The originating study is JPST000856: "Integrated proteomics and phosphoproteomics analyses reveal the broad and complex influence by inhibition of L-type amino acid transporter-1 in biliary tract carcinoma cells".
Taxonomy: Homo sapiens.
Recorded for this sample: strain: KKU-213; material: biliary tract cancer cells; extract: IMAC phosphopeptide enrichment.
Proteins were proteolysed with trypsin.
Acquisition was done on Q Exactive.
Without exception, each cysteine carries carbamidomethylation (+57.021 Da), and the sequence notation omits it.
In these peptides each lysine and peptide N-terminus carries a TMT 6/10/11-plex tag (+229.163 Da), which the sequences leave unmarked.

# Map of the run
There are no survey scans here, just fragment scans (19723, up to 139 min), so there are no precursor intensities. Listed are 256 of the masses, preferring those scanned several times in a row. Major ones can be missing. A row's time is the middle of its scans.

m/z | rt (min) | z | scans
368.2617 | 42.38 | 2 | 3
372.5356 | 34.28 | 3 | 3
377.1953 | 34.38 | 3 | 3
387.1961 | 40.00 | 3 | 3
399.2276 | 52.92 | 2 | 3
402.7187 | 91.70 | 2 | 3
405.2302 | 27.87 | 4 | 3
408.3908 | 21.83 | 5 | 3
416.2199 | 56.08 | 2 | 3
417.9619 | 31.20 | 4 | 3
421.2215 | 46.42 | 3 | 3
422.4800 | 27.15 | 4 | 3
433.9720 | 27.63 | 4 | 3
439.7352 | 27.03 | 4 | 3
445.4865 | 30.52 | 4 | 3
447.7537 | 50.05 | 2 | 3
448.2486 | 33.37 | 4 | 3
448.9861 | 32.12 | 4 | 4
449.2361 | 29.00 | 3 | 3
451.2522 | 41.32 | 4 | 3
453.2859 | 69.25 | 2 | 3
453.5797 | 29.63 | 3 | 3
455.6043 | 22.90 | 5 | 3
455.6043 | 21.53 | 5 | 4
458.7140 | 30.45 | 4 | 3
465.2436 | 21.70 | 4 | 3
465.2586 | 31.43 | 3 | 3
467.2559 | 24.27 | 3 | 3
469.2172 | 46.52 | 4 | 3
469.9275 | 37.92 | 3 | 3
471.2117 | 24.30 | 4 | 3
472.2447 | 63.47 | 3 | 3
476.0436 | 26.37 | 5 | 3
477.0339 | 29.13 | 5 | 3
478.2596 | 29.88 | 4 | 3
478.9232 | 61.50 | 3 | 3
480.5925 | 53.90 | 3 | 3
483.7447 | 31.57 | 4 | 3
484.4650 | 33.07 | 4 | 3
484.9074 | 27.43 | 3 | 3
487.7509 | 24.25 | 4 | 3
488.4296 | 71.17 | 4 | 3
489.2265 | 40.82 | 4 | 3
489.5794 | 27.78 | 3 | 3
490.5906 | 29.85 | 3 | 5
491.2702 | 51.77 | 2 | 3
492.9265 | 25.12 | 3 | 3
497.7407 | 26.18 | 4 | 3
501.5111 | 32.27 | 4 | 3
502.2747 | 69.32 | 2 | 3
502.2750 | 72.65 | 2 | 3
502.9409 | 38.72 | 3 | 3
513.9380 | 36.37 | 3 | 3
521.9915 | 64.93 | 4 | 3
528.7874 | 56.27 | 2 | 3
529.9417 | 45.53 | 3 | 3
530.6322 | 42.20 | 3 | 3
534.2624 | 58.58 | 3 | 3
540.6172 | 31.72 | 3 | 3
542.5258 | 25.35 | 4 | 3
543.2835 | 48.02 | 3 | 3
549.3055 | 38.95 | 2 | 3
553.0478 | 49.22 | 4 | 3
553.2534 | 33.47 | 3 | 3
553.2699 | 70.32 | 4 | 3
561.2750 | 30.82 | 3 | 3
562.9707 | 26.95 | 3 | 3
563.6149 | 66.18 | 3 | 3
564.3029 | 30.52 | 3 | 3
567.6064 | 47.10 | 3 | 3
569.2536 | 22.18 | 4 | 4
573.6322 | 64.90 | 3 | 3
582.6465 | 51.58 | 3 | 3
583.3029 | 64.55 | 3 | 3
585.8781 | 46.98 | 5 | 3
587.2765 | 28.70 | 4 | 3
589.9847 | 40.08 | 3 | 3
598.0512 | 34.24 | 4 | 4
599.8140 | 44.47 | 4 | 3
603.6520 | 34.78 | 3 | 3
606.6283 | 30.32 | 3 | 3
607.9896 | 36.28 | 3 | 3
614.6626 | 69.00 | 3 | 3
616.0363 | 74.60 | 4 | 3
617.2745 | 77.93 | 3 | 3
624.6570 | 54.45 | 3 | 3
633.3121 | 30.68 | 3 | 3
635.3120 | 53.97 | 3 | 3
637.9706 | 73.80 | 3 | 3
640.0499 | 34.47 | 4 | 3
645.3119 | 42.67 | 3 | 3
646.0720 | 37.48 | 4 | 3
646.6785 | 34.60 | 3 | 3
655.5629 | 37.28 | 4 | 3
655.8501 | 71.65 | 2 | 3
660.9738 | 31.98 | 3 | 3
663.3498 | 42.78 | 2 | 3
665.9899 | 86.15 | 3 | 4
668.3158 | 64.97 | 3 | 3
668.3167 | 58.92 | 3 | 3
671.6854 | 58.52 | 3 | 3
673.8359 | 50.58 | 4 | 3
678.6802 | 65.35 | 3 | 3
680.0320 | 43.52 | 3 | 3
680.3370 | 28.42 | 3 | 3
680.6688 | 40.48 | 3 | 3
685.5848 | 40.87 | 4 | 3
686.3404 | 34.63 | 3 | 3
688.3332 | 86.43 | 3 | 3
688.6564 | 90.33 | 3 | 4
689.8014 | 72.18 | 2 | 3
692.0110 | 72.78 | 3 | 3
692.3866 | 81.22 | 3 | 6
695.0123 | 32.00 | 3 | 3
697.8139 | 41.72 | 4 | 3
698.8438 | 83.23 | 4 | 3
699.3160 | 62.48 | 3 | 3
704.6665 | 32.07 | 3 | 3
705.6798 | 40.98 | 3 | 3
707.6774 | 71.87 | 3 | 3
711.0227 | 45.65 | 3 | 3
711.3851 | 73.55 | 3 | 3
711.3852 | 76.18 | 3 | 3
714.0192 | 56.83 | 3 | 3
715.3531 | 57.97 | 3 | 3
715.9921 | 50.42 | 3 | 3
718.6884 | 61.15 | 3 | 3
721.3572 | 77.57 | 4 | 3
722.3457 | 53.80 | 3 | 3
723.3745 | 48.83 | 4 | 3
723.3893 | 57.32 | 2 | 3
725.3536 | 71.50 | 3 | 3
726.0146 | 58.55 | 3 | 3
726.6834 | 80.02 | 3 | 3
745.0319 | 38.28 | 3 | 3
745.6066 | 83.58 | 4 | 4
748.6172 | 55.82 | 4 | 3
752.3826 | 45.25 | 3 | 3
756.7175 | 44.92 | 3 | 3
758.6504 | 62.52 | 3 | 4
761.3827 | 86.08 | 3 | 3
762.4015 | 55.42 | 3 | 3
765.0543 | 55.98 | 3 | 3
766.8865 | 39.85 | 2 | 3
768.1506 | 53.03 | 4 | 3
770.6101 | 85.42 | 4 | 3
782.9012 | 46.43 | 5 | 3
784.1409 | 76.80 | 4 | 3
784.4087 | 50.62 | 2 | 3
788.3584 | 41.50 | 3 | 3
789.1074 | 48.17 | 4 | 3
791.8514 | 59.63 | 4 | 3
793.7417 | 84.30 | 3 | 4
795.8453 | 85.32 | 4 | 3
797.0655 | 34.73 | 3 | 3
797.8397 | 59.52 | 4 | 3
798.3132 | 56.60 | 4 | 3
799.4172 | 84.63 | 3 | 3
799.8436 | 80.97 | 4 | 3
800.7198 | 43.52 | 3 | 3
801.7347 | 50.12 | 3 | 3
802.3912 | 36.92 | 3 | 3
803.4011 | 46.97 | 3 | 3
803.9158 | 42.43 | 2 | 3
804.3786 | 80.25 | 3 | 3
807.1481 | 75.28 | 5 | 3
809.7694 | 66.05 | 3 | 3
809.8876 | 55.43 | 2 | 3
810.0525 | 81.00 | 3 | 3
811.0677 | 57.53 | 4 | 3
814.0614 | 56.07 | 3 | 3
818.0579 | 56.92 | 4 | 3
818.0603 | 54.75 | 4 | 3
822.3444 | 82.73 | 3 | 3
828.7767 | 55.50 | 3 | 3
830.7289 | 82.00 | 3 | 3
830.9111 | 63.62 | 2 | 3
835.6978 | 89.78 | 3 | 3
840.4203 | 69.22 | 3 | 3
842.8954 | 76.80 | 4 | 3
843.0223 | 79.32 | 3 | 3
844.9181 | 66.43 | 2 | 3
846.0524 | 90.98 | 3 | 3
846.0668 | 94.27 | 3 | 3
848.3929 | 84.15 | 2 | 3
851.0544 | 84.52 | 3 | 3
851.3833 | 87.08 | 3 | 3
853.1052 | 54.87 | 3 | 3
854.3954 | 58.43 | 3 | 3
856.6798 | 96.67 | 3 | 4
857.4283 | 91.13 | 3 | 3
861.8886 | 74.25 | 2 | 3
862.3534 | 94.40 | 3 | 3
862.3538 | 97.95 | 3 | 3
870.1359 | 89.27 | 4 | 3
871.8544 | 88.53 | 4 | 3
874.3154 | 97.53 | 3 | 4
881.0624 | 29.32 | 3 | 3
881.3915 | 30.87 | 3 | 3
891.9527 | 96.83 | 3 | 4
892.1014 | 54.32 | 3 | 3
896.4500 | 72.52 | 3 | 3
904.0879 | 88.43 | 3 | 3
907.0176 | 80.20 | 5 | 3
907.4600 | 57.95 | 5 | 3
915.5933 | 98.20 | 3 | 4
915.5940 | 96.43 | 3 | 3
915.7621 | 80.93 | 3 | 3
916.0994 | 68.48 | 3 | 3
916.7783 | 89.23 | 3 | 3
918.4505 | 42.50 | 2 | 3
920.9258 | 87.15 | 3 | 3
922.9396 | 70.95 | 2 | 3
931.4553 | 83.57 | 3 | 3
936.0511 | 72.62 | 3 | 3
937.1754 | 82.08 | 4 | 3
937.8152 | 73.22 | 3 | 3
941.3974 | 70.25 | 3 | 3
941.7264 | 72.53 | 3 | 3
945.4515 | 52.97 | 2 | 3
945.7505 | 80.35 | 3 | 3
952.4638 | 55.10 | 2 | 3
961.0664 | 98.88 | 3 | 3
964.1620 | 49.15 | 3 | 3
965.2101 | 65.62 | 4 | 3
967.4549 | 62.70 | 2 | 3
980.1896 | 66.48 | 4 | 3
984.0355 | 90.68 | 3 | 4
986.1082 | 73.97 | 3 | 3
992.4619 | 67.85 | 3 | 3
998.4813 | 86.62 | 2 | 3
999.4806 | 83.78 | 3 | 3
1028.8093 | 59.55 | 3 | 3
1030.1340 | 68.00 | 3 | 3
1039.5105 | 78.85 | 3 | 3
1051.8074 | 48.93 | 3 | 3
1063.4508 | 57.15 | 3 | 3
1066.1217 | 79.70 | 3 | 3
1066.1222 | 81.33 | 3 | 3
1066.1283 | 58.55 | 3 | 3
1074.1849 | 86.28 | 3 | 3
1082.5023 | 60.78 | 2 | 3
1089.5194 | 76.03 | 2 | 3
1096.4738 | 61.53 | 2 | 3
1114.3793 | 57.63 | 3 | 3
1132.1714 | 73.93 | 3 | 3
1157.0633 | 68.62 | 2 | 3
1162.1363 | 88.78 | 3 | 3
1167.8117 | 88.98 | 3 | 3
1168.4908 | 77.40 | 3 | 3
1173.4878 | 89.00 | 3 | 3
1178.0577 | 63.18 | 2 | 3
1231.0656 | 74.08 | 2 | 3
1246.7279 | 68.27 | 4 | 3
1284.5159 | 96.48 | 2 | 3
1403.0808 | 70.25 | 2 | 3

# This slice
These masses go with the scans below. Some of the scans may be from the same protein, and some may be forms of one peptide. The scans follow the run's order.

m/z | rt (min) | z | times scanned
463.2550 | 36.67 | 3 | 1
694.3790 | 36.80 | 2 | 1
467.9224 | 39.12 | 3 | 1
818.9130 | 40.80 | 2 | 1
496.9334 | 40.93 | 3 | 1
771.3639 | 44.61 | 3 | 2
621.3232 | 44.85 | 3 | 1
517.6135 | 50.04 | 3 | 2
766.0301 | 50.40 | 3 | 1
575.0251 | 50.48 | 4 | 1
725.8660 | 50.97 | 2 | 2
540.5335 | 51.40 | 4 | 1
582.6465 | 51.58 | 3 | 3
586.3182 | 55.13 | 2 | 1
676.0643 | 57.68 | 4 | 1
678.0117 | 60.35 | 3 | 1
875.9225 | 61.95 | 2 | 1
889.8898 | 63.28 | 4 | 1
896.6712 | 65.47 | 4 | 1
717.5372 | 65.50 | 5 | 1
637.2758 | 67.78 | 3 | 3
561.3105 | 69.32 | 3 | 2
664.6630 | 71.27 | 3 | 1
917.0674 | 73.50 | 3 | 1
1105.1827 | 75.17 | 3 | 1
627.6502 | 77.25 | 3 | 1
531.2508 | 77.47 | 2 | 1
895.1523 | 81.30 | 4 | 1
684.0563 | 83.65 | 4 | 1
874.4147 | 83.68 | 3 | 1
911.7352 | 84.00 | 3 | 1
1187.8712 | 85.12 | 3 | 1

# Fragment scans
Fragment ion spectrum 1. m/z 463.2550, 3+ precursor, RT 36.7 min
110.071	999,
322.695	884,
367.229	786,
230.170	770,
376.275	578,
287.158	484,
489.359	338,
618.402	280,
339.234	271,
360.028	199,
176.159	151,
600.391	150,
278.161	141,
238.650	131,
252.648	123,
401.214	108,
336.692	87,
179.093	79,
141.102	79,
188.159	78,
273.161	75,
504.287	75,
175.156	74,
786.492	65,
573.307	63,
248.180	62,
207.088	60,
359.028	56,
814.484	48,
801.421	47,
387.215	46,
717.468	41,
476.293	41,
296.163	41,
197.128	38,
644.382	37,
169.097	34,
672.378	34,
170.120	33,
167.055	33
Match: HHS[+79.9663]VEIK
Confidence in the match: confident
Protein: Scaffold attachment factor B2 (SAFB2, Q14151)
Fragment annotation:
  110.071 imm H
  230.170 cleaved tag
  252.648 b2²⁺
  287.158 b3-H3PO4²⁺
  336.692 b4-H3PO4²⁺
  339.234 a1
  367.229 b1
  376.275 y1
  401.214 b5-H3PO4²⁺
  476.293 a2
  489.359 y2
  504.287 b2
  573.307 b3-H3PO4
  600.391 y3-H2O
  618.402 y3
  672.378 b4-H3PO4
  717.468 y4
  786.492 y5-H3PO4
  801.421 b5-H3PO4

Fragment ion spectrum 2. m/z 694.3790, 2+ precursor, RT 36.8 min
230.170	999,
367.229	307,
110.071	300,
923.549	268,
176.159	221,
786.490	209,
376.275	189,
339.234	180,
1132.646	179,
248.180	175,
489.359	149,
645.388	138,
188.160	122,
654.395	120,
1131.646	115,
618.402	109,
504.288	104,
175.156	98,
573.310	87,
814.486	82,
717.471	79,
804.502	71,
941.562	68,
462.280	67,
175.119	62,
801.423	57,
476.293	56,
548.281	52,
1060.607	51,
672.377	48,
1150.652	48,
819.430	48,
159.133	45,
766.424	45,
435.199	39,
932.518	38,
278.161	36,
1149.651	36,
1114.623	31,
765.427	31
Same neutral mass as scan 1, in a different charge state and at about the same time. The peaks in common include scan 1's b1, b2, y1, y2, y3 and y4.
Match: HHS[+79.9663]VEIK
Confidence in the match: confident
Protein: Scaffold attachment factor B2 (SAFB2, Q14151)
Fragment annotation:
  110.071 imm H
  230.170 cleaved tag
  339.234 a1
  367.229 b1
  376.275 y1
  462.280 y6-H3PO4²⁺
  476.293 a2
  489.359 y2
  504.288 b2
  573.310 b3-H3PO4
  618.402 y3
  645.388 p-H3PO4²⁺
  672.377 b4-H3PO4
  717.471 y4
  786.490 y5-H3PO4
  801.423 b5-H3PO4
  923.549 y6-H3PO4

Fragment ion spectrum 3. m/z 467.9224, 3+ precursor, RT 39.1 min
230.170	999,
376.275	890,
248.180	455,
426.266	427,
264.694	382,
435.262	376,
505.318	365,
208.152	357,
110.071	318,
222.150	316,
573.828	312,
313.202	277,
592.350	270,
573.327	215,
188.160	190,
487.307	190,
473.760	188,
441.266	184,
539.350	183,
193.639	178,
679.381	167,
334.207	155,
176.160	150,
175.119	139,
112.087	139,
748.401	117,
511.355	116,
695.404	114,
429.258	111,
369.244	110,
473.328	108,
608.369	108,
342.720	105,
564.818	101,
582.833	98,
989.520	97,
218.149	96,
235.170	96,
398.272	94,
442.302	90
Match: RGLS[+79.9663]SSEK
Confidence in the match: confident
Protein: ZZ-type zinc finger-containing protein 3 (ZZZ3, Q8IYH5)
Fragment annotation:
  112.087 imm R-NH3
  193.639 b1²⁺
  222.150 b2²⁺
  230.170 cleaved tag
  313.202 b4-H3PO4²⁺
  376.275 y1
  426.266 b2-NH3
  435.262 p-H3PO4³⁺
  487.307 y2-H2O
  505.318 y2
  539.350 b3-NH3
  592.350 y3
  679.381 y4
  748.401 y5-H3PO4

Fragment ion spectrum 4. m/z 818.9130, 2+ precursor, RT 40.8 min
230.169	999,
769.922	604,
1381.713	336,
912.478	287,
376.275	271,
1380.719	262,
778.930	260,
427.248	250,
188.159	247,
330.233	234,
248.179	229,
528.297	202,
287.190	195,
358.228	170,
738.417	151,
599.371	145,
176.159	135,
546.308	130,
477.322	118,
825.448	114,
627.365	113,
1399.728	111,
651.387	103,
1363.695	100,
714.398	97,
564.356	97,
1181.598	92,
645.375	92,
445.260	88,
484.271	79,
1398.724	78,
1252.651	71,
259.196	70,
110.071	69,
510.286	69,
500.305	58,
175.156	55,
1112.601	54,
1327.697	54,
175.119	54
Match: GASTVS[+79.9663]SSSSTK
Confidence in the match: fairly confident
Other candidates: GAS[+79.9663]TVSSSSSTK (doubtful); GAST[+79.9663]VSSSSSTK (doubtful)
Protein: Tetratricopeptide repeat protein 39B (TTC39B, Q5VTQ0)
Fragment annotation, assuming the first:
  230.169 cleaved tag
  259.196 a1
  287.190 b1
  330.233 a2
  358.228 b2
  376.275 y1
  427.248 b3-H2O
  445.260 b3
  477.322 y2
  528.297 b4-H2O
  546.308 b4
  564.356 y3
  627.365 b5-H2O
  645.375 b5
  651.387 y4
  714.398 b6-H3PO4
  738.417 y5
  769.922 p-H3PO4²⁺
  825.448 y6
  1252.651 y11-H3PO4

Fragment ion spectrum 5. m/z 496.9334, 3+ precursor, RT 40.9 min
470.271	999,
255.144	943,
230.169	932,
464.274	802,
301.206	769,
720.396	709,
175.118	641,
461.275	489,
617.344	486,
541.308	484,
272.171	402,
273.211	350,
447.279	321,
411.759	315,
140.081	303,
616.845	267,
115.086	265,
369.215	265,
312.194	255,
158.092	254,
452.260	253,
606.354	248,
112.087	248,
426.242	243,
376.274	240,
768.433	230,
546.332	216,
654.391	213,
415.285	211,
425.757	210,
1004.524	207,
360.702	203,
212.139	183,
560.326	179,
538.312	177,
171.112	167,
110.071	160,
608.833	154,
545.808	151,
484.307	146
Match: APS[+79.9663]RNLAPTPR
Confidence in the match: confident
Protein: Interferon regulatory factor 2-binding protein 1 (IRF2BP1, Q8IU81)
Fragment annotation:
  112.087 imm R-NH3
  158.092 y1-NH3
  175.118 y1
  230.169 cleaved tag
  255.144 y2-NH3
  272.171 y2
  273.211 a1
  301.206 b1
  312.194 b4-H3PO4²⁺
  369.215 b5-H3PO4²⁺
  425.757 b6-H3PO4²⁺
  452.260 y4-H2O
  461.275 b7-H3PO4²⁺
  464.274 p-H3PO4³⁺
  470.271 y4
  541.308 y5
  545.808 y10-H3PO4²⁺
  560.326 b9-H3PO4²⁺
  654.391 y6
  768.433 y7

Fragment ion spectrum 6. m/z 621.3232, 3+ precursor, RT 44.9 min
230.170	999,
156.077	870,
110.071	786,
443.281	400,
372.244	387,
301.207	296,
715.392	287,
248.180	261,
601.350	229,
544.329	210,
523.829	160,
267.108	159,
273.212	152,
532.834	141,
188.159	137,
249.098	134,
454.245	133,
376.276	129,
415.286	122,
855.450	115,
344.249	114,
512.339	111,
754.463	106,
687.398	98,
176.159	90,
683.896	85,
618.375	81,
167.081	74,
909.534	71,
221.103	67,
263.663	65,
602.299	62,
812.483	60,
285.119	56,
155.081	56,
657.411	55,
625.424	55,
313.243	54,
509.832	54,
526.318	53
Match: AAATGNAS[+79.9663]PGKLEH
Confidence in the match: confident
Protein: Lysine-specific histone demethylase 2 (KDM1B, Q8NB78)
Fragment annotation:
  110.071 imm H
  155.081 internal-PG
  156.077 y1
  230.170 cleaved tag
  267.108 y2-H2O
  273.212 a1
  285.119 y2
  301.207 b1
  344.249 a2
  372.244 b2
  415.286 a3
  443.281 b3
  512.339 internal-PGK
  526.318 b4-H2O
  544.329 b4
  601.350 b5
  625.424 internal-PGKL
  657.411 internal-GKLE
  683.896 b11-H3PO4²⁺
  687.398 a6
  715.392 b6
  754.463 internal-PGKLE
  812.483 y5
  855.450 b8-H3PO4
  909.534 y6

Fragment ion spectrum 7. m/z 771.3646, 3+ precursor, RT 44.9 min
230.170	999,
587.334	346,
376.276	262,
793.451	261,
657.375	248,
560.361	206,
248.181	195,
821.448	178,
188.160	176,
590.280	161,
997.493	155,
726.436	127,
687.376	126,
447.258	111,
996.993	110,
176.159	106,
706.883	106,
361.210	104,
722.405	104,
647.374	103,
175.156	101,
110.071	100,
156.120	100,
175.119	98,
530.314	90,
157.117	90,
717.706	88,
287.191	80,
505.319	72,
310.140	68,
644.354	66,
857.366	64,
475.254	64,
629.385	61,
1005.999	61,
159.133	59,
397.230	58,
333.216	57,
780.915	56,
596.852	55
Match: MNDS[+79.9663]M[+15.9949]DTSNKEEK
Confidence in the match: fairly confident
Other candidates: MNDSM[+15.9949]DT[+79.9663]SNKEEK (doubtful)
Protein: Retinoblastoma-associated protein (RB1, P06400)
Fragment annotation, assuming the first:
  230.170 cleaved tag
  333.216 a1
  361.210 b1
  376.276 y1
  447.258 a2
  475.254 b2
  505.319 y2
  590.280 b3
  596.852 y6²⁺
  647.374 y7²⁺

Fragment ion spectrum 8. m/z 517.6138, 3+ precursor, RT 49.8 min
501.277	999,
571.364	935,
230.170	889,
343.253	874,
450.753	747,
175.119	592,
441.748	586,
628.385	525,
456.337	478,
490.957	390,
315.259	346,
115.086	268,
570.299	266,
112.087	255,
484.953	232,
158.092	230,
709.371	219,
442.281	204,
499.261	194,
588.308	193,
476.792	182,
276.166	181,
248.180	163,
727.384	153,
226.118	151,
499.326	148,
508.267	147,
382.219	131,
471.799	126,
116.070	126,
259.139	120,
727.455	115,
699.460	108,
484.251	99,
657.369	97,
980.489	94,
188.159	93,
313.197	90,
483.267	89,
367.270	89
Match: LIN[+0.9840]GVRS[+79.9663]PQTR
Confidence in the match: fairly confident
Protein: La-related protein 4B (LARP4B, Q92615)
Fragment annotation:
  112.087 imm R-NH3
  158.092 y1-NH3
  175.119 y1
  226.118 internal-PQ
  230.170 cleaved tag
  259.139 y2-NH3
  276.166 y2
  313.197 internal-GVR
  315.259 a1
  343.253 b1
  441.748 y8-H3PO4²⁺
  442.281 b6²⁺
  456.337 b2
  476.792 b7-H3PO4²⁺
  483.267 y4-H2O
  484.251 y4-NH3
  484.953 p-H3PO4³⁺
  499.261 y9-H3PO4²⁺
  501.277 y4
  570.299 y5-H3PO4
  571.364 b3
  628.385 b4
  699.460 a5
  727.455 b5

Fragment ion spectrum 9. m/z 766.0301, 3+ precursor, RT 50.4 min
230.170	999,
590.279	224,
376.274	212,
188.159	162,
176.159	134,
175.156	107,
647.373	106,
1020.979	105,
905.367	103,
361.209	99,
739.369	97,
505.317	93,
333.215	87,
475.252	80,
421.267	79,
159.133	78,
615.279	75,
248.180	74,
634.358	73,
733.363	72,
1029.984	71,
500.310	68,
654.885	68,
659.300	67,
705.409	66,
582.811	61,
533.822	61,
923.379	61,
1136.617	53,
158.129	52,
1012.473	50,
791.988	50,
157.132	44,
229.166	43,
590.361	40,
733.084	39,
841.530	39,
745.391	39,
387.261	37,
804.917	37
Against scan 7, the neutral mass is about 16.00 Da lighter. Shared peaks include scan 7's b1, b2, b3, y1, y2 and y7²⁺.
Match: MNDS[+79.9663]MDTSNKEEK
Confidence in the match: fairly confident
Other candidates: MNDSMDTS[+79.9663]NKEEK (doubtful)
Protein: Retinoblastoma-associated protein (RB1, P06400)
Fragment annotation, assuming the first:
  230.170 cleaved tag
  333.215 a1
  361.209 b1
  376.274 y1
  475.252 b2
  505.317 y2
  590.279 b3
  634.358 y3
  647.373 y7²⁺
  659.300 b4-H3PO4
  733.363 p-H3PO4³⁺
  804.917 y10-H3PO4²⁺
  905.367 b6-H3PO4

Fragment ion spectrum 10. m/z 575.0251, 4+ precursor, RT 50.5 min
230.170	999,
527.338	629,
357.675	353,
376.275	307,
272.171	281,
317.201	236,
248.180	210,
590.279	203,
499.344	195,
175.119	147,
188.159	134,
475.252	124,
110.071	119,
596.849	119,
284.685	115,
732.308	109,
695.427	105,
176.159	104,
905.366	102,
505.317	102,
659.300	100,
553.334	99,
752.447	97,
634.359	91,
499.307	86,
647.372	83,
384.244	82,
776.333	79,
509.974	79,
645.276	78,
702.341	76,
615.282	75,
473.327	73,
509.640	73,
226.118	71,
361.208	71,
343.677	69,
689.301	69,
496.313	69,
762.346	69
Match: MNDS[+79.9663]MDTSNKEEK as its M+1 isotope
Confidence in the match: confident
Protein: Retinoblastoma-associated protein (RB1, P06400)
Fragment annotation:
  230.170 cleaved tag
  361.208 b1
  376.275 y1
  475.252 b2
  496.313 y4²⁺
  505.317 y2
  553.334 y5²⁺
  590.279 b3
  596.849 y6²⁺
  634.359 y3
  647.372 y7²⁺
  659.300 b4-H3PO4
  905.366 b6-H3PO4

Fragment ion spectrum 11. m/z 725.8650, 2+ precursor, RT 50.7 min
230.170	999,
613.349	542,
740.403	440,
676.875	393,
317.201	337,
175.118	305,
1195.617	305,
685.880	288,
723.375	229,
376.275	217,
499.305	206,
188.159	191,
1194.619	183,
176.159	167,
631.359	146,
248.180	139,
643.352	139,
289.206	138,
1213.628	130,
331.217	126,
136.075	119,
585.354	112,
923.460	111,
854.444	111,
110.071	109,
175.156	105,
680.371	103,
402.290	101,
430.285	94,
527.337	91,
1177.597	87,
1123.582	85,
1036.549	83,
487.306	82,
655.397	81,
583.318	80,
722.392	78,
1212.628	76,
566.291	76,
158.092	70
Match: SIS[+79.9663]NPPGSNLR
Confidence in the match: confident
Protein: Serine/threonine-protein kinase WNK1 (WNK1, Q9H4A3)
Fragment annotation:
  158.092 y1-NH3
  175.118 y1
  230.170 cleaved tag
  289.206 a1
  317.201 b1
  402.290 a2
  430.285 b2
  499.305 b3-H3PO4
  566.291 internal-PPGSNL
  613.349 b4-H3PO4
  643.352 y6
  676.875 p-H3PO4²⁺
  722.392 y7-H2O
  723.375 y7-NH3
  740.403 y7
  854.444 y8
  923.460 y9-H3PO4
  1036.549 y10-H3PO4

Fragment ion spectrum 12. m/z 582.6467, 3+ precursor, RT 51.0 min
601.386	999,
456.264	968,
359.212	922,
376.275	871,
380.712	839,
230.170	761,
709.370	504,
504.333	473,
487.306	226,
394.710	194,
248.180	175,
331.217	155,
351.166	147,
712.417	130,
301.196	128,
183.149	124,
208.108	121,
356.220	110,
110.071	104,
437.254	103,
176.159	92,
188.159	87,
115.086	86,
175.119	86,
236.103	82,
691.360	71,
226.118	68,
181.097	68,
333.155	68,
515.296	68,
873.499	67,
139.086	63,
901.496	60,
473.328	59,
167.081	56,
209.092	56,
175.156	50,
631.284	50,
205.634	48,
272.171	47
Match: EPPSS[+79.9663]PLQPQK
Confidence in the match: leaning
Other candidates: EPPS[+79.9663]SPLQPQK (doubtful)
Protein: La-related protein 4B (LARP4B, Q92615)
Fragment annotation, assuming the first:
  226.118 internal-QP
  230.170 cleaved tag
  301.196 y3²⁺
  331.217 a1
  359.212 b1
  376.275 y1
  456.264 b2
  487.306 y2-NH3
  504.333 y2
  601.386 y3
  709.370 b5-H3PO4
  712.417 y4-NH3

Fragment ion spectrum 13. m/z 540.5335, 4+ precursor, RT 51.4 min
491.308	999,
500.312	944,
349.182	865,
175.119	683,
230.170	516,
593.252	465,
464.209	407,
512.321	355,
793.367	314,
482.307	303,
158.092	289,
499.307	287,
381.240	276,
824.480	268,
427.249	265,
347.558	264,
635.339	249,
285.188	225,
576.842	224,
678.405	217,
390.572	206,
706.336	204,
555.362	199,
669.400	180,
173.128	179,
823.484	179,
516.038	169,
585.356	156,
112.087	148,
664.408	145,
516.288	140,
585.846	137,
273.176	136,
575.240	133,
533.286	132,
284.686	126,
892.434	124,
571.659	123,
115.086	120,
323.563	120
Match: KIS[+79.9663]RDEVSLEDSSR
Confidence in the match: confident
Protein: Stromal interaction molecule 2 (STIM2, Q9P246)
Fragment annotation:
  112.087 imm R-NH3
  158.092 y1-NH3
  175.119 y1
  230.170 cleaved tag
  349.182 y3
  464.209 y4
  516.038 p-H3PO4⁴⁺
  516.288 p-H3PO4⁴⁺ 13C
  575.240 y5-H2O
  585.356 b6-H3PO4²⁺
  593.252 y5
  678.405 b8-H3PO4²⁺
  706.336 y6
  793.367 y7
  892.434 y8

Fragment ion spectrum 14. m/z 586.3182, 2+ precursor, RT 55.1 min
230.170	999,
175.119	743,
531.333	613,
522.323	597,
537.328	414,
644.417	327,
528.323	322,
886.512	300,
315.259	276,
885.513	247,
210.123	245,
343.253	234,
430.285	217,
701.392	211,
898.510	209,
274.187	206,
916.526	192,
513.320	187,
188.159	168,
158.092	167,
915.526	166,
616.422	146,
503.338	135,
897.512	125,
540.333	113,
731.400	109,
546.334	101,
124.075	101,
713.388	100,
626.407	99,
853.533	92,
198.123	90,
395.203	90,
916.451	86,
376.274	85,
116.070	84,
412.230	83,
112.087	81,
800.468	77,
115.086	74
Match: ISTISS[+79.9663]VR
Confidence in the match: fairly confident
Other candidates: ISTIS[+79.9663]SVR (doubtful)
Protein: Desmoplakin (DSP, P15924)
Fragment annotation, assuming the first:
  112.087 imm R-NH3
  158.092 y1-NH3
  175.119 y1
  230.170 cleaved tag
  274.187 y2
  315.259 a1
  343.253 b1
  430.285 b2
  503.338 a3
  513.320 b3-H2O
  531.333 b3
  537.328 p-H3PO4²⁺
  616.422 a4
  626.407 b4-H2O
  644.417 b4
  731.400 y7-H3PO4
  800.468 b6-H3PO4

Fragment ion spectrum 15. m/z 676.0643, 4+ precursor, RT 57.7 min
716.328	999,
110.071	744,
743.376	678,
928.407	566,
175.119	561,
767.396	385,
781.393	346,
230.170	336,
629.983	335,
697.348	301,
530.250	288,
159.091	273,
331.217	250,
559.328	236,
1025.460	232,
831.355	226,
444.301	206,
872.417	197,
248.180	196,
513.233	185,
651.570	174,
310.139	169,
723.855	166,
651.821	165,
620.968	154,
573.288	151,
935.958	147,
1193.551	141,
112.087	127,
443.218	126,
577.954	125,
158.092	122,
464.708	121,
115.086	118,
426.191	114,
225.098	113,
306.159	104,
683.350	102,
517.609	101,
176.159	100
Match: TLDS[+79.9663]DEERPRPAPPDWSHMR
Confidence in the match: confident
Protein: HIRA-interacting protein 3 (HIRIP3, Q9BW71)
Fragment annotation:
  110.071 imm H
  112.087 imm R-NH3
  158.092 y1-NH3
  159.091 imm W
  175.119 y1
  225.098 internal-SH
  230.170 cleaved tag
  306.159 y2
  310.139 y7³⁺
  331.217 b1
  426.191 y3-NH3
  443.218 y3
  444.301 b2
  464.708 y7²⁺
  513.233 y8²⁺
  530.250 y4
  559.328 b3
  577.954 y14³⁺
  620.968 y15³⁺
  651.570 p-H3PO4⁴⁺
  651.821 p-H3PO4⁴⁺ 13C
  716.328 y5
  723.855 y12²⁺
  743.376 b5-H3PO4
  831.355 y6
  872.417 b6-H3PO4
  928.407 y7
  1025.460 y8
  1193.551 y10

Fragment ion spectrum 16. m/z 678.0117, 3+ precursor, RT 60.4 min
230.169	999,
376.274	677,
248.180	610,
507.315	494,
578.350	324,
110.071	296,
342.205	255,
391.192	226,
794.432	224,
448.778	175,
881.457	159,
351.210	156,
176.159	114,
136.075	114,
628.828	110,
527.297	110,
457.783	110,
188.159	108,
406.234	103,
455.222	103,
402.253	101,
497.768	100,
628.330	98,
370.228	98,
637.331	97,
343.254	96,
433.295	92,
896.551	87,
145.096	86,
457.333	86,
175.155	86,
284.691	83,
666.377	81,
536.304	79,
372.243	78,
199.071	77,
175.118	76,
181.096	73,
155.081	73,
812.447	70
Match: LRS[+79.9663]DAGLESDTAMK
Confidence in the match: confident
Protein: Nucleolar RNA helicase 2 (DDX21, Q9NR30)
Fragment annotation:
  230.169 cleaved tag
  284.691 b3-H3PO4²⁺
  342.205 b4-H3PO4²⁺
  343.254 b1
  376.274 y1
  391.192 b4²⁺
  406.234 b6-H3PO4²⁺
  455.222 b6²⁺
  507.315 y2
  527.297 b8-H3PO4²⁺
  578.350 y3
  628.330 b10-H3PO4²⁺
  628.828 b10-H3PO4²⁺ 13C
  794.432 y5
  881.457 y6

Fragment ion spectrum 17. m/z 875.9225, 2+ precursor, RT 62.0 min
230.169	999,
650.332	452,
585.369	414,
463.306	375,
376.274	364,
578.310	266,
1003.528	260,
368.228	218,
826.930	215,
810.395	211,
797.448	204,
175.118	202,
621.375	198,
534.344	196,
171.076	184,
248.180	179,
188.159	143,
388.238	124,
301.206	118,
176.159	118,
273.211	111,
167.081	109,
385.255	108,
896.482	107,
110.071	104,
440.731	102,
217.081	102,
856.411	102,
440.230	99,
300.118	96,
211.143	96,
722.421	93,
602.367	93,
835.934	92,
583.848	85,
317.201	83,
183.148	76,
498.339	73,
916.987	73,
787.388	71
Match: ASFDHS[+79.9663]PDSLPLR
Confidence in the match: confident
Protein: Lysine-specific histone demethylase 2 (KDM1B, Q8NB78)
Fragment annotation:
  110.071 imm H
  175.118 y1
  230.169 cleaved tag
  273.211 a1
  300.118 internal-PDS
  301.206 b1
  368.228 y3-NH3
  385.255 y3
  388.238 b2
  498.339 y4
  585.369 y5
  650.332 b4
  787.388 b5
  797.448 y7
  826.930 p-H3PO4²⁺
  856.411 b6-H3PO4
  1003.528 y9-H3PO4

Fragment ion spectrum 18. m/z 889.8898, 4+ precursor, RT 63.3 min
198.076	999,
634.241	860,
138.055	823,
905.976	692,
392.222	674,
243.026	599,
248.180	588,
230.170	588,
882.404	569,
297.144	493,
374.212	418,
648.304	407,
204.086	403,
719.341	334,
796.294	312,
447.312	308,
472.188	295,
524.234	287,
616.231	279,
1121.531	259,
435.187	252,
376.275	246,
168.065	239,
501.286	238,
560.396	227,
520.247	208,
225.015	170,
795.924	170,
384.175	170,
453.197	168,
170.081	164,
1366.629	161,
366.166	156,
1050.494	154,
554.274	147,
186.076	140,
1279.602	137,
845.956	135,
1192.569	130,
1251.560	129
Match: no reliable match

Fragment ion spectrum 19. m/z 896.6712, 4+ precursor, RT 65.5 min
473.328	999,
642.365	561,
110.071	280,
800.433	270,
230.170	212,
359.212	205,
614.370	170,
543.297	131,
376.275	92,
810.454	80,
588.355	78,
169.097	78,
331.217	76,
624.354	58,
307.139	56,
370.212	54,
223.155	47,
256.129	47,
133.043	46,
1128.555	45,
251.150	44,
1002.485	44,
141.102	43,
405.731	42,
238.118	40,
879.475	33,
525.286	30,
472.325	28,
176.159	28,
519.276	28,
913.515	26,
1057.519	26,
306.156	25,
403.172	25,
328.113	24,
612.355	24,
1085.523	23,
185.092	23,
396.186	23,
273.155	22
Match: EPSVPASCAVSATYERS[+79.9663]PS[+79.9663]PAHLPDDPK
Confidence in the match: tentative
Other candidates: EPSVPASCAVS[+79.9663]ATYERSPS[+79.9663]PAHLPDDPK (doubtful); EPSVPASCAVSAT[+79.9663]YERSPS[+79.9663]PAHLPDDPK (doubtful); EPSVPASCAVS[+79.9663]ATYERS[+79.9663]PSPAHLPDDPK (doubtful)
Protein: La-related protein 4B (LARP4B, Q92615), if the peptide is right
Fragment annotation, assuming the first:
  110.071 imm H
  133.043 imm C(cam)
  141.102 internal-PA-CO
  169.097 internal-PA
  185.092 internal-PS
  223.155 internal-HL-CO
  230.170 cleaved tag
  238.118 internal-PAS-H2O
  251.150 internal-HL
  256.129 internal-PAS
  306.156 internal-PAH
  328.113 internal-PDD
  331.217 a1
  359.212 b1
  376.275 y1
  473.328 y2
  525.286 b3-H2O
  543.297 b3
  588.355 y3
  614.370 a4
  624.354 b4-H2O
  642.365 b4
  800.433 y5
  810.454 b6
  879.475 b7-H2O
  913.515 y6
  1002.485 b17-H3PO4²⁺
  1057.519 b8
  1128.555 b9

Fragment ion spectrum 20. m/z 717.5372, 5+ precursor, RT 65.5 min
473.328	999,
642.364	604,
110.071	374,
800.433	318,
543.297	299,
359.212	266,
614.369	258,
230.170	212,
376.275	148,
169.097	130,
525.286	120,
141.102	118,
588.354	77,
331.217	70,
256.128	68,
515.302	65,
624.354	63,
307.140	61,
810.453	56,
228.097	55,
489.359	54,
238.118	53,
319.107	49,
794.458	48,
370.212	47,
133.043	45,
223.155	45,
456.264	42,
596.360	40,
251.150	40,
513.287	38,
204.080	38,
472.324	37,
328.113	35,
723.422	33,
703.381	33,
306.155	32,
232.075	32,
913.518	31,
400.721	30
Match: EPSVPASCAVSATYERS[+79.9663]PS[+79.9663]PAHLPDDPK
Confidence in the match: doubtful
Other candidates: EPSVPAS[+79.9663]CAVSATYERS[+79.9663]PSPAHLPDDPK (doubtful); EPSVPAS[+79.9663]CAVSATYERSPS[+79.9663]PAHLPDDPK (doubtful); EPSVPASCAVS[+79.9663]ATYERS[+79.9663]PSPAHLPDDPK (doubtful)
Protein: La-related protein 4B (LARP4B, Q92615), if the peptide is right
Fragment annotation, assuming the first:
  110.071 imm H
  133.043 imm C(cam)
  141.102 internal-PA-CO
  169.097 internal-PA
  204.080 internal-CA-CO
  223.155 internal-HL-CO
  230.170 cleaved tag
  232.075 internal-CA
  238.118 internal-PAS-H2O
  251.150 internal-HL
  256.128 internal-PAS
  306.155 internal-PAH
  319.107 internal-ASC
  328.113 internal-PDD
  331.217 a1
  359.212 b1
  376.275 y1
  400.721 y5²⁺
  456.264 b2
  473.328 y2
  515.302 a3
  525.286 b3-H2O
  543.297 b3
  588.354 y3
  614.369 a4
  624.354 b4-H2O
  642.364 b4
  703.381 y4
  800.433 y5
  810.453 b6
  913.518 y6

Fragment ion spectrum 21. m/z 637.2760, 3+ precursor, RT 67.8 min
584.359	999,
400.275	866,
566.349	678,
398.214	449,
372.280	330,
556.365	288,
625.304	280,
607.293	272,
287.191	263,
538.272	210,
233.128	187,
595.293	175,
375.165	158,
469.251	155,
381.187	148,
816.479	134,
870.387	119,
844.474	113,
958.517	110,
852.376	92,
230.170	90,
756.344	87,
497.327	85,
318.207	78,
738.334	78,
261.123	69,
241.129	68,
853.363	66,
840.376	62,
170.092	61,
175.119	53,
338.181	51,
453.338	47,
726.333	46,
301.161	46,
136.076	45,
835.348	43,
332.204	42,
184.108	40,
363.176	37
Match: GLPSPYNMSS[+79.9663]APGS[+79.9663]R
Confidence in the match: tentative
Other candidates: GLPSPYNMS[+79.9663]SAPGS[+79.9663]R (tentative)
Protein: Desmoplakin (DSP, P15924)
Fragment annotation, assuming the first:
  136.076 imm Y
  175.119 y1
  230.170 cleaved tag
  233.128 internal-PY-CO
  261.123 internal-PY
  287.191 b1
  301.161 y3-H3PO4
  372.280 a2
  375.165 internal-PYN
  398.214 y4-H3PO4
  400.275 b2
  469.251 y5-H3PO4
  497.327 b3
  556.365 a4
  566.349 b4-H2O
  584.359 b4
  816.479 a6
  844.474 b6
  958.517 b7

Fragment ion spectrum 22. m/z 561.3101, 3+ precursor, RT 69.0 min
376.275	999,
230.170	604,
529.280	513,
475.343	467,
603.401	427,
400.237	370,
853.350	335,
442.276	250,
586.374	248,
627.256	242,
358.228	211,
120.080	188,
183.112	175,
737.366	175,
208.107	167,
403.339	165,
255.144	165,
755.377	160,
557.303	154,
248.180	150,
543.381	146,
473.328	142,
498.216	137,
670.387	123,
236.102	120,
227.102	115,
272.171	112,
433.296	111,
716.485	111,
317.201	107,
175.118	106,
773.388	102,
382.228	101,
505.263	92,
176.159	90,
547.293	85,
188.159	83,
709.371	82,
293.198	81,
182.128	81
Match: ST[+79.9663]EPELIQVK
Confidence in the match: fairly confident
Protein: Neutral amino acid transporter B(0) (SLC1A5, Q15758)
Fragment annotation:
  227.102 internal-EP
  230.170 cleaved tag
  317.201 b1
  376.275 y1
  400.237 b2-H3PO4
  475.343 y2
  498.216 b2
  529.280 b3-H3PO4
  586.374 y3-NH3
  603.401 y3
  627.256 b3
  716.485 y4
  755.377 b5-H3PO4
  853.350 b5

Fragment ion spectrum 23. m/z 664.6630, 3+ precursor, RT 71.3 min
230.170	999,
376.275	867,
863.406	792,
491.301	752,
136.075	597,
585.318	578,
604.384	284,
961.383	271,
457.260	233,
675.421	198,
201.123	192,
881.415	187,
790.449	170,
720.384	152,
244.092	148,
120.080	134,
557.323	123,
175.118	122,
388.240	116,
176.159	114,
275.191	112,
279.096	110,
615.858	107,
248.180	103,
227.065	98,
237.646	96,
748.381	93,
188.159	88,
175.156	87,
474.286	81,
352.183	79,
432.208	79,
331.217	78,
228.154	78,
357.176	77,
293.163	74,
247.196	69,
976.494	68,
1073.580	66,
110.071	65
Match: TGS[+79.9663]QYDIQDAIDK
Confidence in the match: confident
Protein: Desmoplakin (DSP, P15924)
Fragment annotation:
  136.075 imm Y
  230.170 cleaved tag
  244.092 internal-QD
  279.096 internal-YD
  331.217 b1
  357.176 internal-DIQ
  376.275 y1
  388.240 b2
  457.260 b3-H3PO4
  491.301 y2
  585.318 b4-H3PO4
  604.384 y3
  675.421 y4
  748.381 b5-H3PO4
  790.449 y5
  863.406 b6-H3PO4
  961.383 b6
  976.494 b7-H3PO4

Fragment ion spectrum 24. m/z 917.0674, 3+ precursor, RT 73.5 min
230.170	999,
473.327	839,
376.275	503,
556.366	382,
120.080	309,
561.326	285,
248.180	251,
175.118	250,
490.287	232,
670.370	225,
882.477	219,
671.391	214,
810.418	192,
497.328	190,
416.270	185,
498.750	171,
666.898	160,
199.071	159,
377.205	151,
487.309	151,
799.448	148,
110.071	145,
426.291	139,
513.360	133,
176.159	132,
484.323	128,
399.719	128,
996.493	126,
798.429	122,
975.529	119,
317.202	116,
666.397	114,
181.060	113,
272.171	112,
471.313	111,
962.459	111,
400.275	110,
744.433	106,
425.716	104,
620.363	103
Match: SVAS[+79.9663]NQSEMEFSS[+79.9663]LQDM[+15.9949]PK
Confidence in the match: doubtful
Other candidates: SVAS[+79.9663]NQSEMEFS[+79.9663]SLQDM[+15.9949]PK (doubtful); SVAS[+79.9663]NQS[+79.9663]EMEFSSLQDM[+15.9949]PK (doubtful)
Protein: Cell cycle and apoptosis regulator protein 2 (CCAR2, Q8N163)
Fragment annotation, assuming the first:
  120.080 imm F
  230.170 cleaved tag
  317.202 b1
  376.275 y1
  416.270 b2
  473.327 y2
  487.309 b3
  556.366 y3-CH4SO
  620.363 y3
  670.370 b5-H3PO4
  671.391 y4-CH4SO
  798.429 b6-H3PO4
  799.448 y5-CH4SO

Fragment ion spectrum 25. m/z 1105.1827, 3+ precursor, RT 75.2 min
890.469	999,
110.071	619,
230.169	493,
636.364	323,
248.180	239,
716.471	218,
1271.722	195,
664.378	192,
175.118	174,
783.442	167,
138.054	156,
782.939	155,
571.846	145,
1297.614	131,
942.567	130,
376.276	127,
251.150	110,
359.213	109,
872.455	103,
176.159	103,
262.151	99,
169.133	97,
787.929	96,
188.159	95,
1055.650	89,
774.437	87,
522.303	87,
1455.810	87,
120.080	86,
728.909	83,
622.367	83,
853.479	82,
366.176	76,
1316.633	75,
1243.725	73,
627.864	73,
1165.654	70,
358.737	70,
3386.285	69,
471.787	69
Match: EKPELSEPSHLN[+0.9840]GPS[+79.9663]S[+79.9663]DPEAAFLSR
Confidence in the match: leaning
Other candidates: EKPELSEPSHLNGPS[+79.9663]S[+79.9663]DPEAAFLSR as its M+1 isotope (doubtful)
Protein: Serine/threonine-protein kinase WNK1 (WNK1, Q9H4A3)
Fragment annotation, assuming the first:
  110.071 imm H
  120.080 imm F
  175.118 y1
  230.169 cleaved tag
  251.150 internal-HL
  262.151 y2
  358.737 b2²⁺
  359.213 b1
  366.176 internal-HLN[+0.9840]
  471.787 b4²⁺
  522.303 y4
  571.846 b6²⁺
  636.364 b7²⁺
  664.378 y6
  716.471 b2
  787.929 b10-H2O²⁺
  853.479 b11²⁺
  872.455 y8-H2O
  890.469 y8
  942.567 b4
  1055.650 b5
  1243.725 a7
  1271.722 b7
  1455.810 b9

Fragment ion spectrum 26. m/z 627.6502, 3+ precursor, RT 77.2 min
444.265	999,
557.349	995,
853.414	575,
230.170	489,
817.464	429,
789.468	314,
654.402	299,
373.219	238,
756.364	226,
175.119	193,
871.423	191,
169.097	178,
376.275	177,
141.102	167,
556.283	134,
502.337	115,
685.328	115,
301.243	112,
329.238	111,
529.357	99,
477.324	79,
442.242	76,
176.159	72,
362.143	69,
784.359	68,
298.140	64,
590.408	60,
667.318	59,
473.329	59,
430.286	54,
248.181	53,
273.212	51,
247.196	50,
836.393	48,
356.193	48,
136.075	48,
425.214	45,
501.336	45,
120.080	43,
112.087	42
Match: VDLPYIPAENS[+79.9663]PTR
Confidence in the match: confident
Protein: ATP-dependent RNA helicase DDX42 (DDX42, Q86XP3)
Fragment annotation:
  112.087 imm R-NH3
  136.075 imm Y
  141.102 internal-PA-CO
  169.097 internal-PA
  175.119 y1
  230.170 cleaved tag
  298.140 internal-PAE
  301.243 a1
  329.238 b1
  356.193 y3-NH3
  373.219 y3
  442.242 y4-H3PO4
  444.265 b2
  529.357 a3
  556.283 y5-H3PO4
  557.349 b3
  654.402 b4
  685.328 y6-H3PO4
  756.364 y7-H3PO4
  789.468 a5
  817.464 b5
  853.414 y8-H3PO4

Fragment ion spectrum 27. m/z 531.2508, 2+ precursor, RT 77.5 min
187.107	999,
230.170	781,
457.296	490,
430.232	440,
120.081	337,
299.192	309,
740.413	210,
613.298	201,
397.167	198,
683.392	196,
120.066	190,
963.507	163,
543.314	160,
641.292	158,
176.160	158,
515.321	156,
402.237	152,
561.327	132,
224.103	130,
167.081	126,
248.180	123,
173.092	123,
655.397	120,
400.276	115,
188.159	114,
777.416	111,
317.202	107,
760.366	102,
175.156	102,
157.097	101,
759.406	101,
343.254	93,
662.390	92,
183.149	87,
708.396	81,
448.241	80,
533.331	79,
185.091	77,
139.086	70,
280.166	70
Match: SMIFS[+79.9663]PA
Confidence in the match: confident
Protein: Stromal interaction molecule 2 (STIM2, Q9P246)
Fragment annotation:
  120.081 imm F
  187.107 y2
  230.170 cleaved tag
  317.202 b1
  430.232 b2-H2O
  448.241 b2
  533.331 a3
  543.314 b3-H2O
  561.327 b3
  708.396 b4
  777.416 b5-H3PO4

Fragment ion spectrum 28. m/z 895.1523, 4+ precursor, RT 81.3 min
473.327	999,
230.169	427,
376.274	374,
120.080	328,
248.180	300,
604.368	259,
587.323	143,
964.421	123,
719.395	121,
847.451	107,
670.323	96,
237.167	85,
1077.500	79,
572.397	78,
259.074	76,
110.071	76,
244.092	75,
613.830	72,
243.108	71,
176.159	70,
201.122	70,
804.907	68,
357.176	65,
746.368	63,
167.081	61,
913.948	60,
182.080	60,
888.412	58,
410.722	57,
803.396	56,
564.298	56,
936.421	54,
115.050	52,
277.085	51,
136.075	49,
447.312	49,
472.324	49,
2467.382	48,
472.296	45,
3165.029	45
Match: LEDSEVRS[+79.9663]VASNQS[+79.9663]EM[+15.9949]EFSSLQDMPK
Confidence in the match: doubtful
Other candidates: LEDSEVRS[+79.9663]VAS[+79.9663]NQSEM[+15.9949]EFSSLQDMPK (doubtful); LEDSEVRS[+79.9663]VASNQSEM[+15.9949]EFSS[+79.9663]LQDMPK (doubtful); LEDSEVRS[+79.9663]VASNQSEM[+15.9949]EFS[+79.9663]SLQDMPK (doubtful)
Protein: Cell cycle and apoptosis regulator protein 2 (CCAR2, Q8N163), if the peptide is right
Fragment annotation, assuming the first:
  120.080 imm F
  201.122 internal-SL
  230.169 cleaved tag
  237.167 y2²⁺
  243.108 internal-NQ
  244.092 internal-QD
  259.074 internal-EM[+15.9949]-H2O
  277.085 internal-EM[+15.9949]
  357.176 internal-LQD
  376.274 y1
  472.296 b2
  473.327 y2
  564.298 b8-H3PO4²⁺
  587.323 b3
  604.368 y3
  613.830 b9-H3PO4²⁺
  719.395 y4
  803.396 b5
  847.451 y5

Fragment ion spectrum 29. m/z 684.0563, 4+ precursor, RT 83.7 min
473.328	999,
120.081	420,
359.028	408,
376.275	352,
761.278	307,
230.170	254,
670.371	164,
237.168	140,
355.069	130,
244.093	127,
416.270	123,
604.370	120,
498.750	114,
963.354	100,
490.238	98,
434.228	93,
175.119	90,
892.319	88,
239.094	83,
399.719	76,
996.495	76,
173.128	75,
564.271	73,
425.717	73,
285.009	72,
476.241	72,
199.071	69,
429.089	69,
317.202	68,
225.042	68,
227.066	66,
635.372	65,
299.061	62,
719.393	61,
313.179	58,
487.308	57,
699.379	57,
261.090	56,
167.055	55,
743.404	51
Match: SVAS[+79.9663]NQS[+79.9663]EMEFSSLQDMPK
Confidence in the match: tentative
Other candidates: SVAS[+79.9663]NQSEMEFSS[+79.9663]LQDMPK (doubtful); SVAS[+79.9663]NQSEMEFS[+79.9663]SLQDMPK (doubtful)
Protein: Cell cycle and apoptosis regulator protein 2 (CCAR2, Q8N163)
Fragment annotation, assuming the first:
  120.081 imm F
  230.170 cleaved tag
  237.168 y2²⁺
  244.093 internal-QD
  261.090 internal-EM
  317.202 b1
  376.275 y1
  416.270 b2
  473.328 y2
  487.308 b3
  604.370 y3
  670.371 b5-H3PO4
  719.393 y4

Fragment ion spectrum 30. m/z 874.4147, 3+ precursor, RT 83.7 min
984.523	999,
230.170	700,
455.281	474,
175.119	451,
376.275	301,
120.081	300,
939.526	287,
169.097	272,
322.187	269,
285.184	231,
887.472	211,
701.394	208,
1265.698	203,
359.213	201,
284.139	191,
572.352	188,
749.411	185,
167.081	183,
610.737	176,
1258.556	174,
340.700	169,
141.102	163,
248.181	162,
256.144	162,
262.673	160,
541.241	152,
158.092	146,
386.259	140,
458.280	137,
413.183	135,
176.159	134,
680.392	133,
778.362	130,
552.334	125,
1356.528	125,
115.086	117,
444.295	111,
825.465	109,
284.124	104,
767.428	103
Match: GVS[+79.9663]PQSCSEDPALPWEQVAVR
Confidence in the match: confident
Protein: Tastin (TROAP, Q12815)
Fragment annotation:
  141.102 internal-PA-CO
  158.092 y1-NH3
  169.097 internal-PA
  175.119 y1
  230.170 cleaved tag
  256.144 internal-PW-CO
  284.124 internal-DPA
  284.139 internal-PW
  386.259 b2
  413.183 internal-PWE
  444.295 y4
  455.281 b3-H3PO4
  541.241 internal-PWEQ
  552.334 b4-H3PO4
  572.352 y5
  680.392 b5-H3PO4
  701.394 y6
  767.428 b6-H3PO4
  778.362 b5
  887.472 y7
  984.523 y8
  1258.556 b10-H3PO4
  1265.698 y11
  1356.528 b10

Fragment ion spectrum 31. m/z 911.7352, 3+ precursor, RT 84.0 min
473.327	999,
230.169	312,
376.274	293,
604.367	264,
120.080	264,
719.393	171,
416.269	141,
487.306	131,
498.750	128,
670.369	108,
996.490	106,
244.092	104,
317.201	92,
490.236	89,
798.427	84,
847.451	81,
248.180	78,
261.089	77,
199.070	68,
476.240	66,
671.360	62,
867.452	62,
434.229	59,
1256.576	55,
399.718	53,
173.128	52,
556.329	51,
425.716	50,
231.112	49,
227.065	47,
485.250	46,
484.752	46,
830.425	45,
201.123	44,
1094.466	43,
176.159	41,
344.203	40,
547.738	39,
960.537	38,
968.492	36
Match: SVAS[+79.9663]NQS[+79.9663]EMEFSSLQDMPK
Confidence in the match: fairly confident
Other candidates: SVAS[+79.9663]NQSEMEFS[+79.9663]SLQDMPK (doubtful); SVAS[+79.9663]NQSEMEFSS[+79.9663]LQDMPK (doubtful)
Protein: Cell cycle and apoptosis regulator protein 2 (CCAR2, Q8N163)
Fragment annotation, assuming the first:
  120.080 imm F
  173.128 internal-SL-CO
  201.123 internal-SL
  230.169 cleaved tag
  244.092 internal-QD
  261.089 internal-EM
  317.201 b1
  376.274 y1
  416.269 b2
  473.327 y2
  487.306 b3
  556.329 b4-H3PO4
  604.367 y3
  670.369 b5-H3PO4
  719.393 y4
  798.427 b6-H3PO4
  830.425 y5-NH3
  847.451 y5
  960.537 y6
  1094.466 b8-H3PO4

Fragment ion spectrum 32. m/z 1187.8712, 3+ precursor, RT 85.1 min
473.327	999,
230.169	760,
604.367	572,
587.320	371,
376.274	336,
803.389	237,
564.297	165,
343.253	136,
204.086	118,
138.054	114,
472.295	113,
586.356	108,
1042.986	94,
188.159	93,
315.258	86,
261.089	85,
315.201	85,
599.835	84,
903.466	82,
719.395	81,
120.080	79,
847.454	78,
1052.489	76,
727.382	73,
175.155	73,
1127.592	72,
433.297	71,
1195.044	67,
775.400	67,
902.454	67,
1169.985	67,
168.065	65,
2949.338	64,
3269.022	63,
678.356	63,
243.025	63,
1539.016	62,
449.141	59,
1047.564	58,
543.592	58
Match: LEDSEVRS[+79.9663]VASNQSEMEFS[+79.9663]SLQDMPK
Confidence in the match: tentative
Other candidates: LEDSEVRS[+79.9663]VASNQS[+79.9663]EMEFSSLQDMPK (doubtful); LEDSEVRS[+79.9663]VAS[+79.9663]NQSEMEFSSLQDMPK (doubtful)
Protein: Cell cycle and apoptosis regulator protein 2 (CCAR2, Q8N163)
Fragment annotation, assuming the first:
  120.080 imm F
  230.169 cleaved tag
  261.089 internal-EM
  315.258 a1
  343.253 b1
  376.274 y1
  472.295 b2
  473.327 y2
  564.297 b8-H3PO4²⁺
  586.356 y3-H2O
  587.320 b3
  604.367 y3
  719.395 y4
  775.400 a5
  803.389 b5
  847.454 y5
  902.454 b6
  1047.564 y7
  1127.592 b8-H3PO4

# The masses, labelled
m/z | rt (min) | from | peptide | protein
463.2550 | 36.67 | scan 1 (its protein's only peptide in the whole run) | HHS[+79.9663]VEIK | SAFB2 (rests on one peptide)
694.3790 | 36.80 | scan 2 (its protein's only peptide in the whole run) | HHS[+79.9663]VEIK | SAFB2 (rests on one peptide)
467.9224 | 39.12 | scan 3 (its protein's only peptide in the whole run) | RGLS[+79.9663]SSEK | ZZZ3 (rests on one peptide)
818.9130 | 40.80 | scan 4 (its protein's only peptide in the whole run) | GASTVS[+79.9663]SSSSTK (site uncertain) | TTC39B (rests on one peptide)
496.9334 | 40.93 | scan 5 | APS[+79.9663]RNLAPTPR | IRF2BP1
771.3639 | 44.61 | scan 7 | MNDS[+79.9663]M[+15.9949]DTSNKEEK (site uncertain) | RB1
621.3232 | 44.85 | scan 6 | AAATGNAS[+79.9663]PGKLEH | KDM1B
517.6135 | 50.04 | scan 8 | LIN[+0.9840]GVRS[+79.9663]PQTR | LARP4B
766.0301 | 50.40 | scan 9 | MNDS[+79.9663]MDTSNKEEK (site uncertain) | RB1
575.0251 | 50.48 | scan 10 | MNDS[+79.9663]MDTSNKEEK as its M+1 isotope | RB1
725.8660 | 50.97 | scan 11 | SIS[+79.9663]NPPGSNLR | WNK1
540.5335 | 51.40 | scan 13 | KIS[+79.9663]RDEVSLEDSSR | STIM2
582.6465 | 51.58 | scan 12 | EPPSS[+79.9663]PLQPQK (site uncertain) | LARP4B
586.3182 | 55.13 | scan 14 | ISTISS[+79.9663]VR (site uncertain) | DSP
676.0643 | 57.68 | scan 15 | TLDS[+79.9663]DEERPRPAPPDWSHMR | HIRIP3
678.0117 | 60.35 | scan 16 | LRS[+79.9663]DAGLESDTAMK | DDX21
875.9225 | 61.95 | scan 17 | ASFDHS[+79.9663]PDSLPLR | KDM1B
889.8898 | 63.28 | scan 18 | unassigned | -
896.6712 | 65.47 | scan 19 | EPSVPASCAVSATYERS[+79.9663]PS[+79.9663]PAHLPDDPK (uncertain) | LARP4B, if the peptide is right
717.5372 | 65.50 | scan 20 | EPSVPASCAVSATYERS[+79.9663]PS[+79.9663]PAHLPDDPK (only a guess) | LARP4B, if the peptide is right
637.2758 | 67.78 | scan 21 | GLPSPYNMSS[+79.9663]APGS[+79.9663]R (site uncertain) | DSP
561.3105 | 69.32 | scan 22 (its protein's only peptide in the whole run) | ST[+79.9663]EPELIQVK | SLC1A5 (rests on one peptide)
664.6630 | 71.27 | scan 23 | TGS[+79.9663]QYDIQDAIDK | DSP
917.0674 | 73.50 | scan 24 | SVAS[+79.9663]NQSEMEFSS[+79.9663]LQDM[+15.9949]PK (site uncertain) | CCAR2
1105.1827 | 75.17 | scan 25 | EKPELSEPSHLN[+0.9840]GPS[+79.9663]S[+79.9663]DPEAAFLSR (uncertain) | WNK1
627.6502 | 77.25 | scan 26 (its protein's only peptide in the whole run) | VDLPYIPAENS[+79.9663]PTR | DDX42 (rests on one peptide)
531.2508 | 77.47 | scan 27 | SMIFS[+79.9663]PA | STIM2
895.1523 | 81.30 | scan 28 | LEDSEVRS[+79.9663]VASNQS[+79.9663]EM[+15.9949]EFSSLQDMPK (only a guess) | CCAR2, if the peptide is right
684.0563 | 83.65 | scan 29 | SVAS[+79.9663]NQS[+79.9663]EMEFSSLQDMPK (site uncertain) | CCAR2
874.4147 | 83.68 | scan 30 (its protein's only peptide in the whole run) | GVS[+79.9663]PQSCSEDPALPWEQVAVR | TROAP (rests on one peptide)
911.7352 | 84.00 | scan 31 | SVAS[+79.9663]NQS[+79.9663]EMEFSSLQDMPK (site uncertain) | CCAR2
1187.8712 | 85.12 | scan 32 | LEDSEVRS[+79.9663]VASNQSEMEFS[+79.9663]SLQDMPK (site uncertain) | CCAR2

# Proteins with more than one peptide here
- Scans 6 and 17: 2 peptides of Lysine-specific histone demethylase 2 (KDM1B, Q8NB78). These scans cover residues 12-24 and 240-253 of its 822 residues.
- Scans 8 and 12: 2 peptides of La-related protein 4B (LARP4B, Q92615). These scans cover residues 445-455 and 660-670 of its 738 residues. Scans 19 and 20 may belong here too.
- Scans 11 and 25: 2 peptides of Serine/threonine-protein kinase WNK1 (WNK1, Q9H4A3). These scans cover residues 1997-2021 and 2370-2380 of its 2382 residues.
- Scans 13 and 27: 2 peptides of Stromal interaction molecule 2 (STIM2, Q9P246). These scans cover residues 624-637 and 661-667 of its 746 residues.
- Scans 14, 21 and 23: 3 peptides of Desmoplakin (DSP, P15924). These scans cover residues 2524-2536, 2593-2600 and 2812-2826 of its 2871 residues.
- Scans 24, 29, 31 and 32: 2 peptides of Cell cycle and apoptosis regulator protein 2 (CCAR2, Q8N163). These scans cover residues 668-693 of its 923 residues. Scan 28 may belong here too.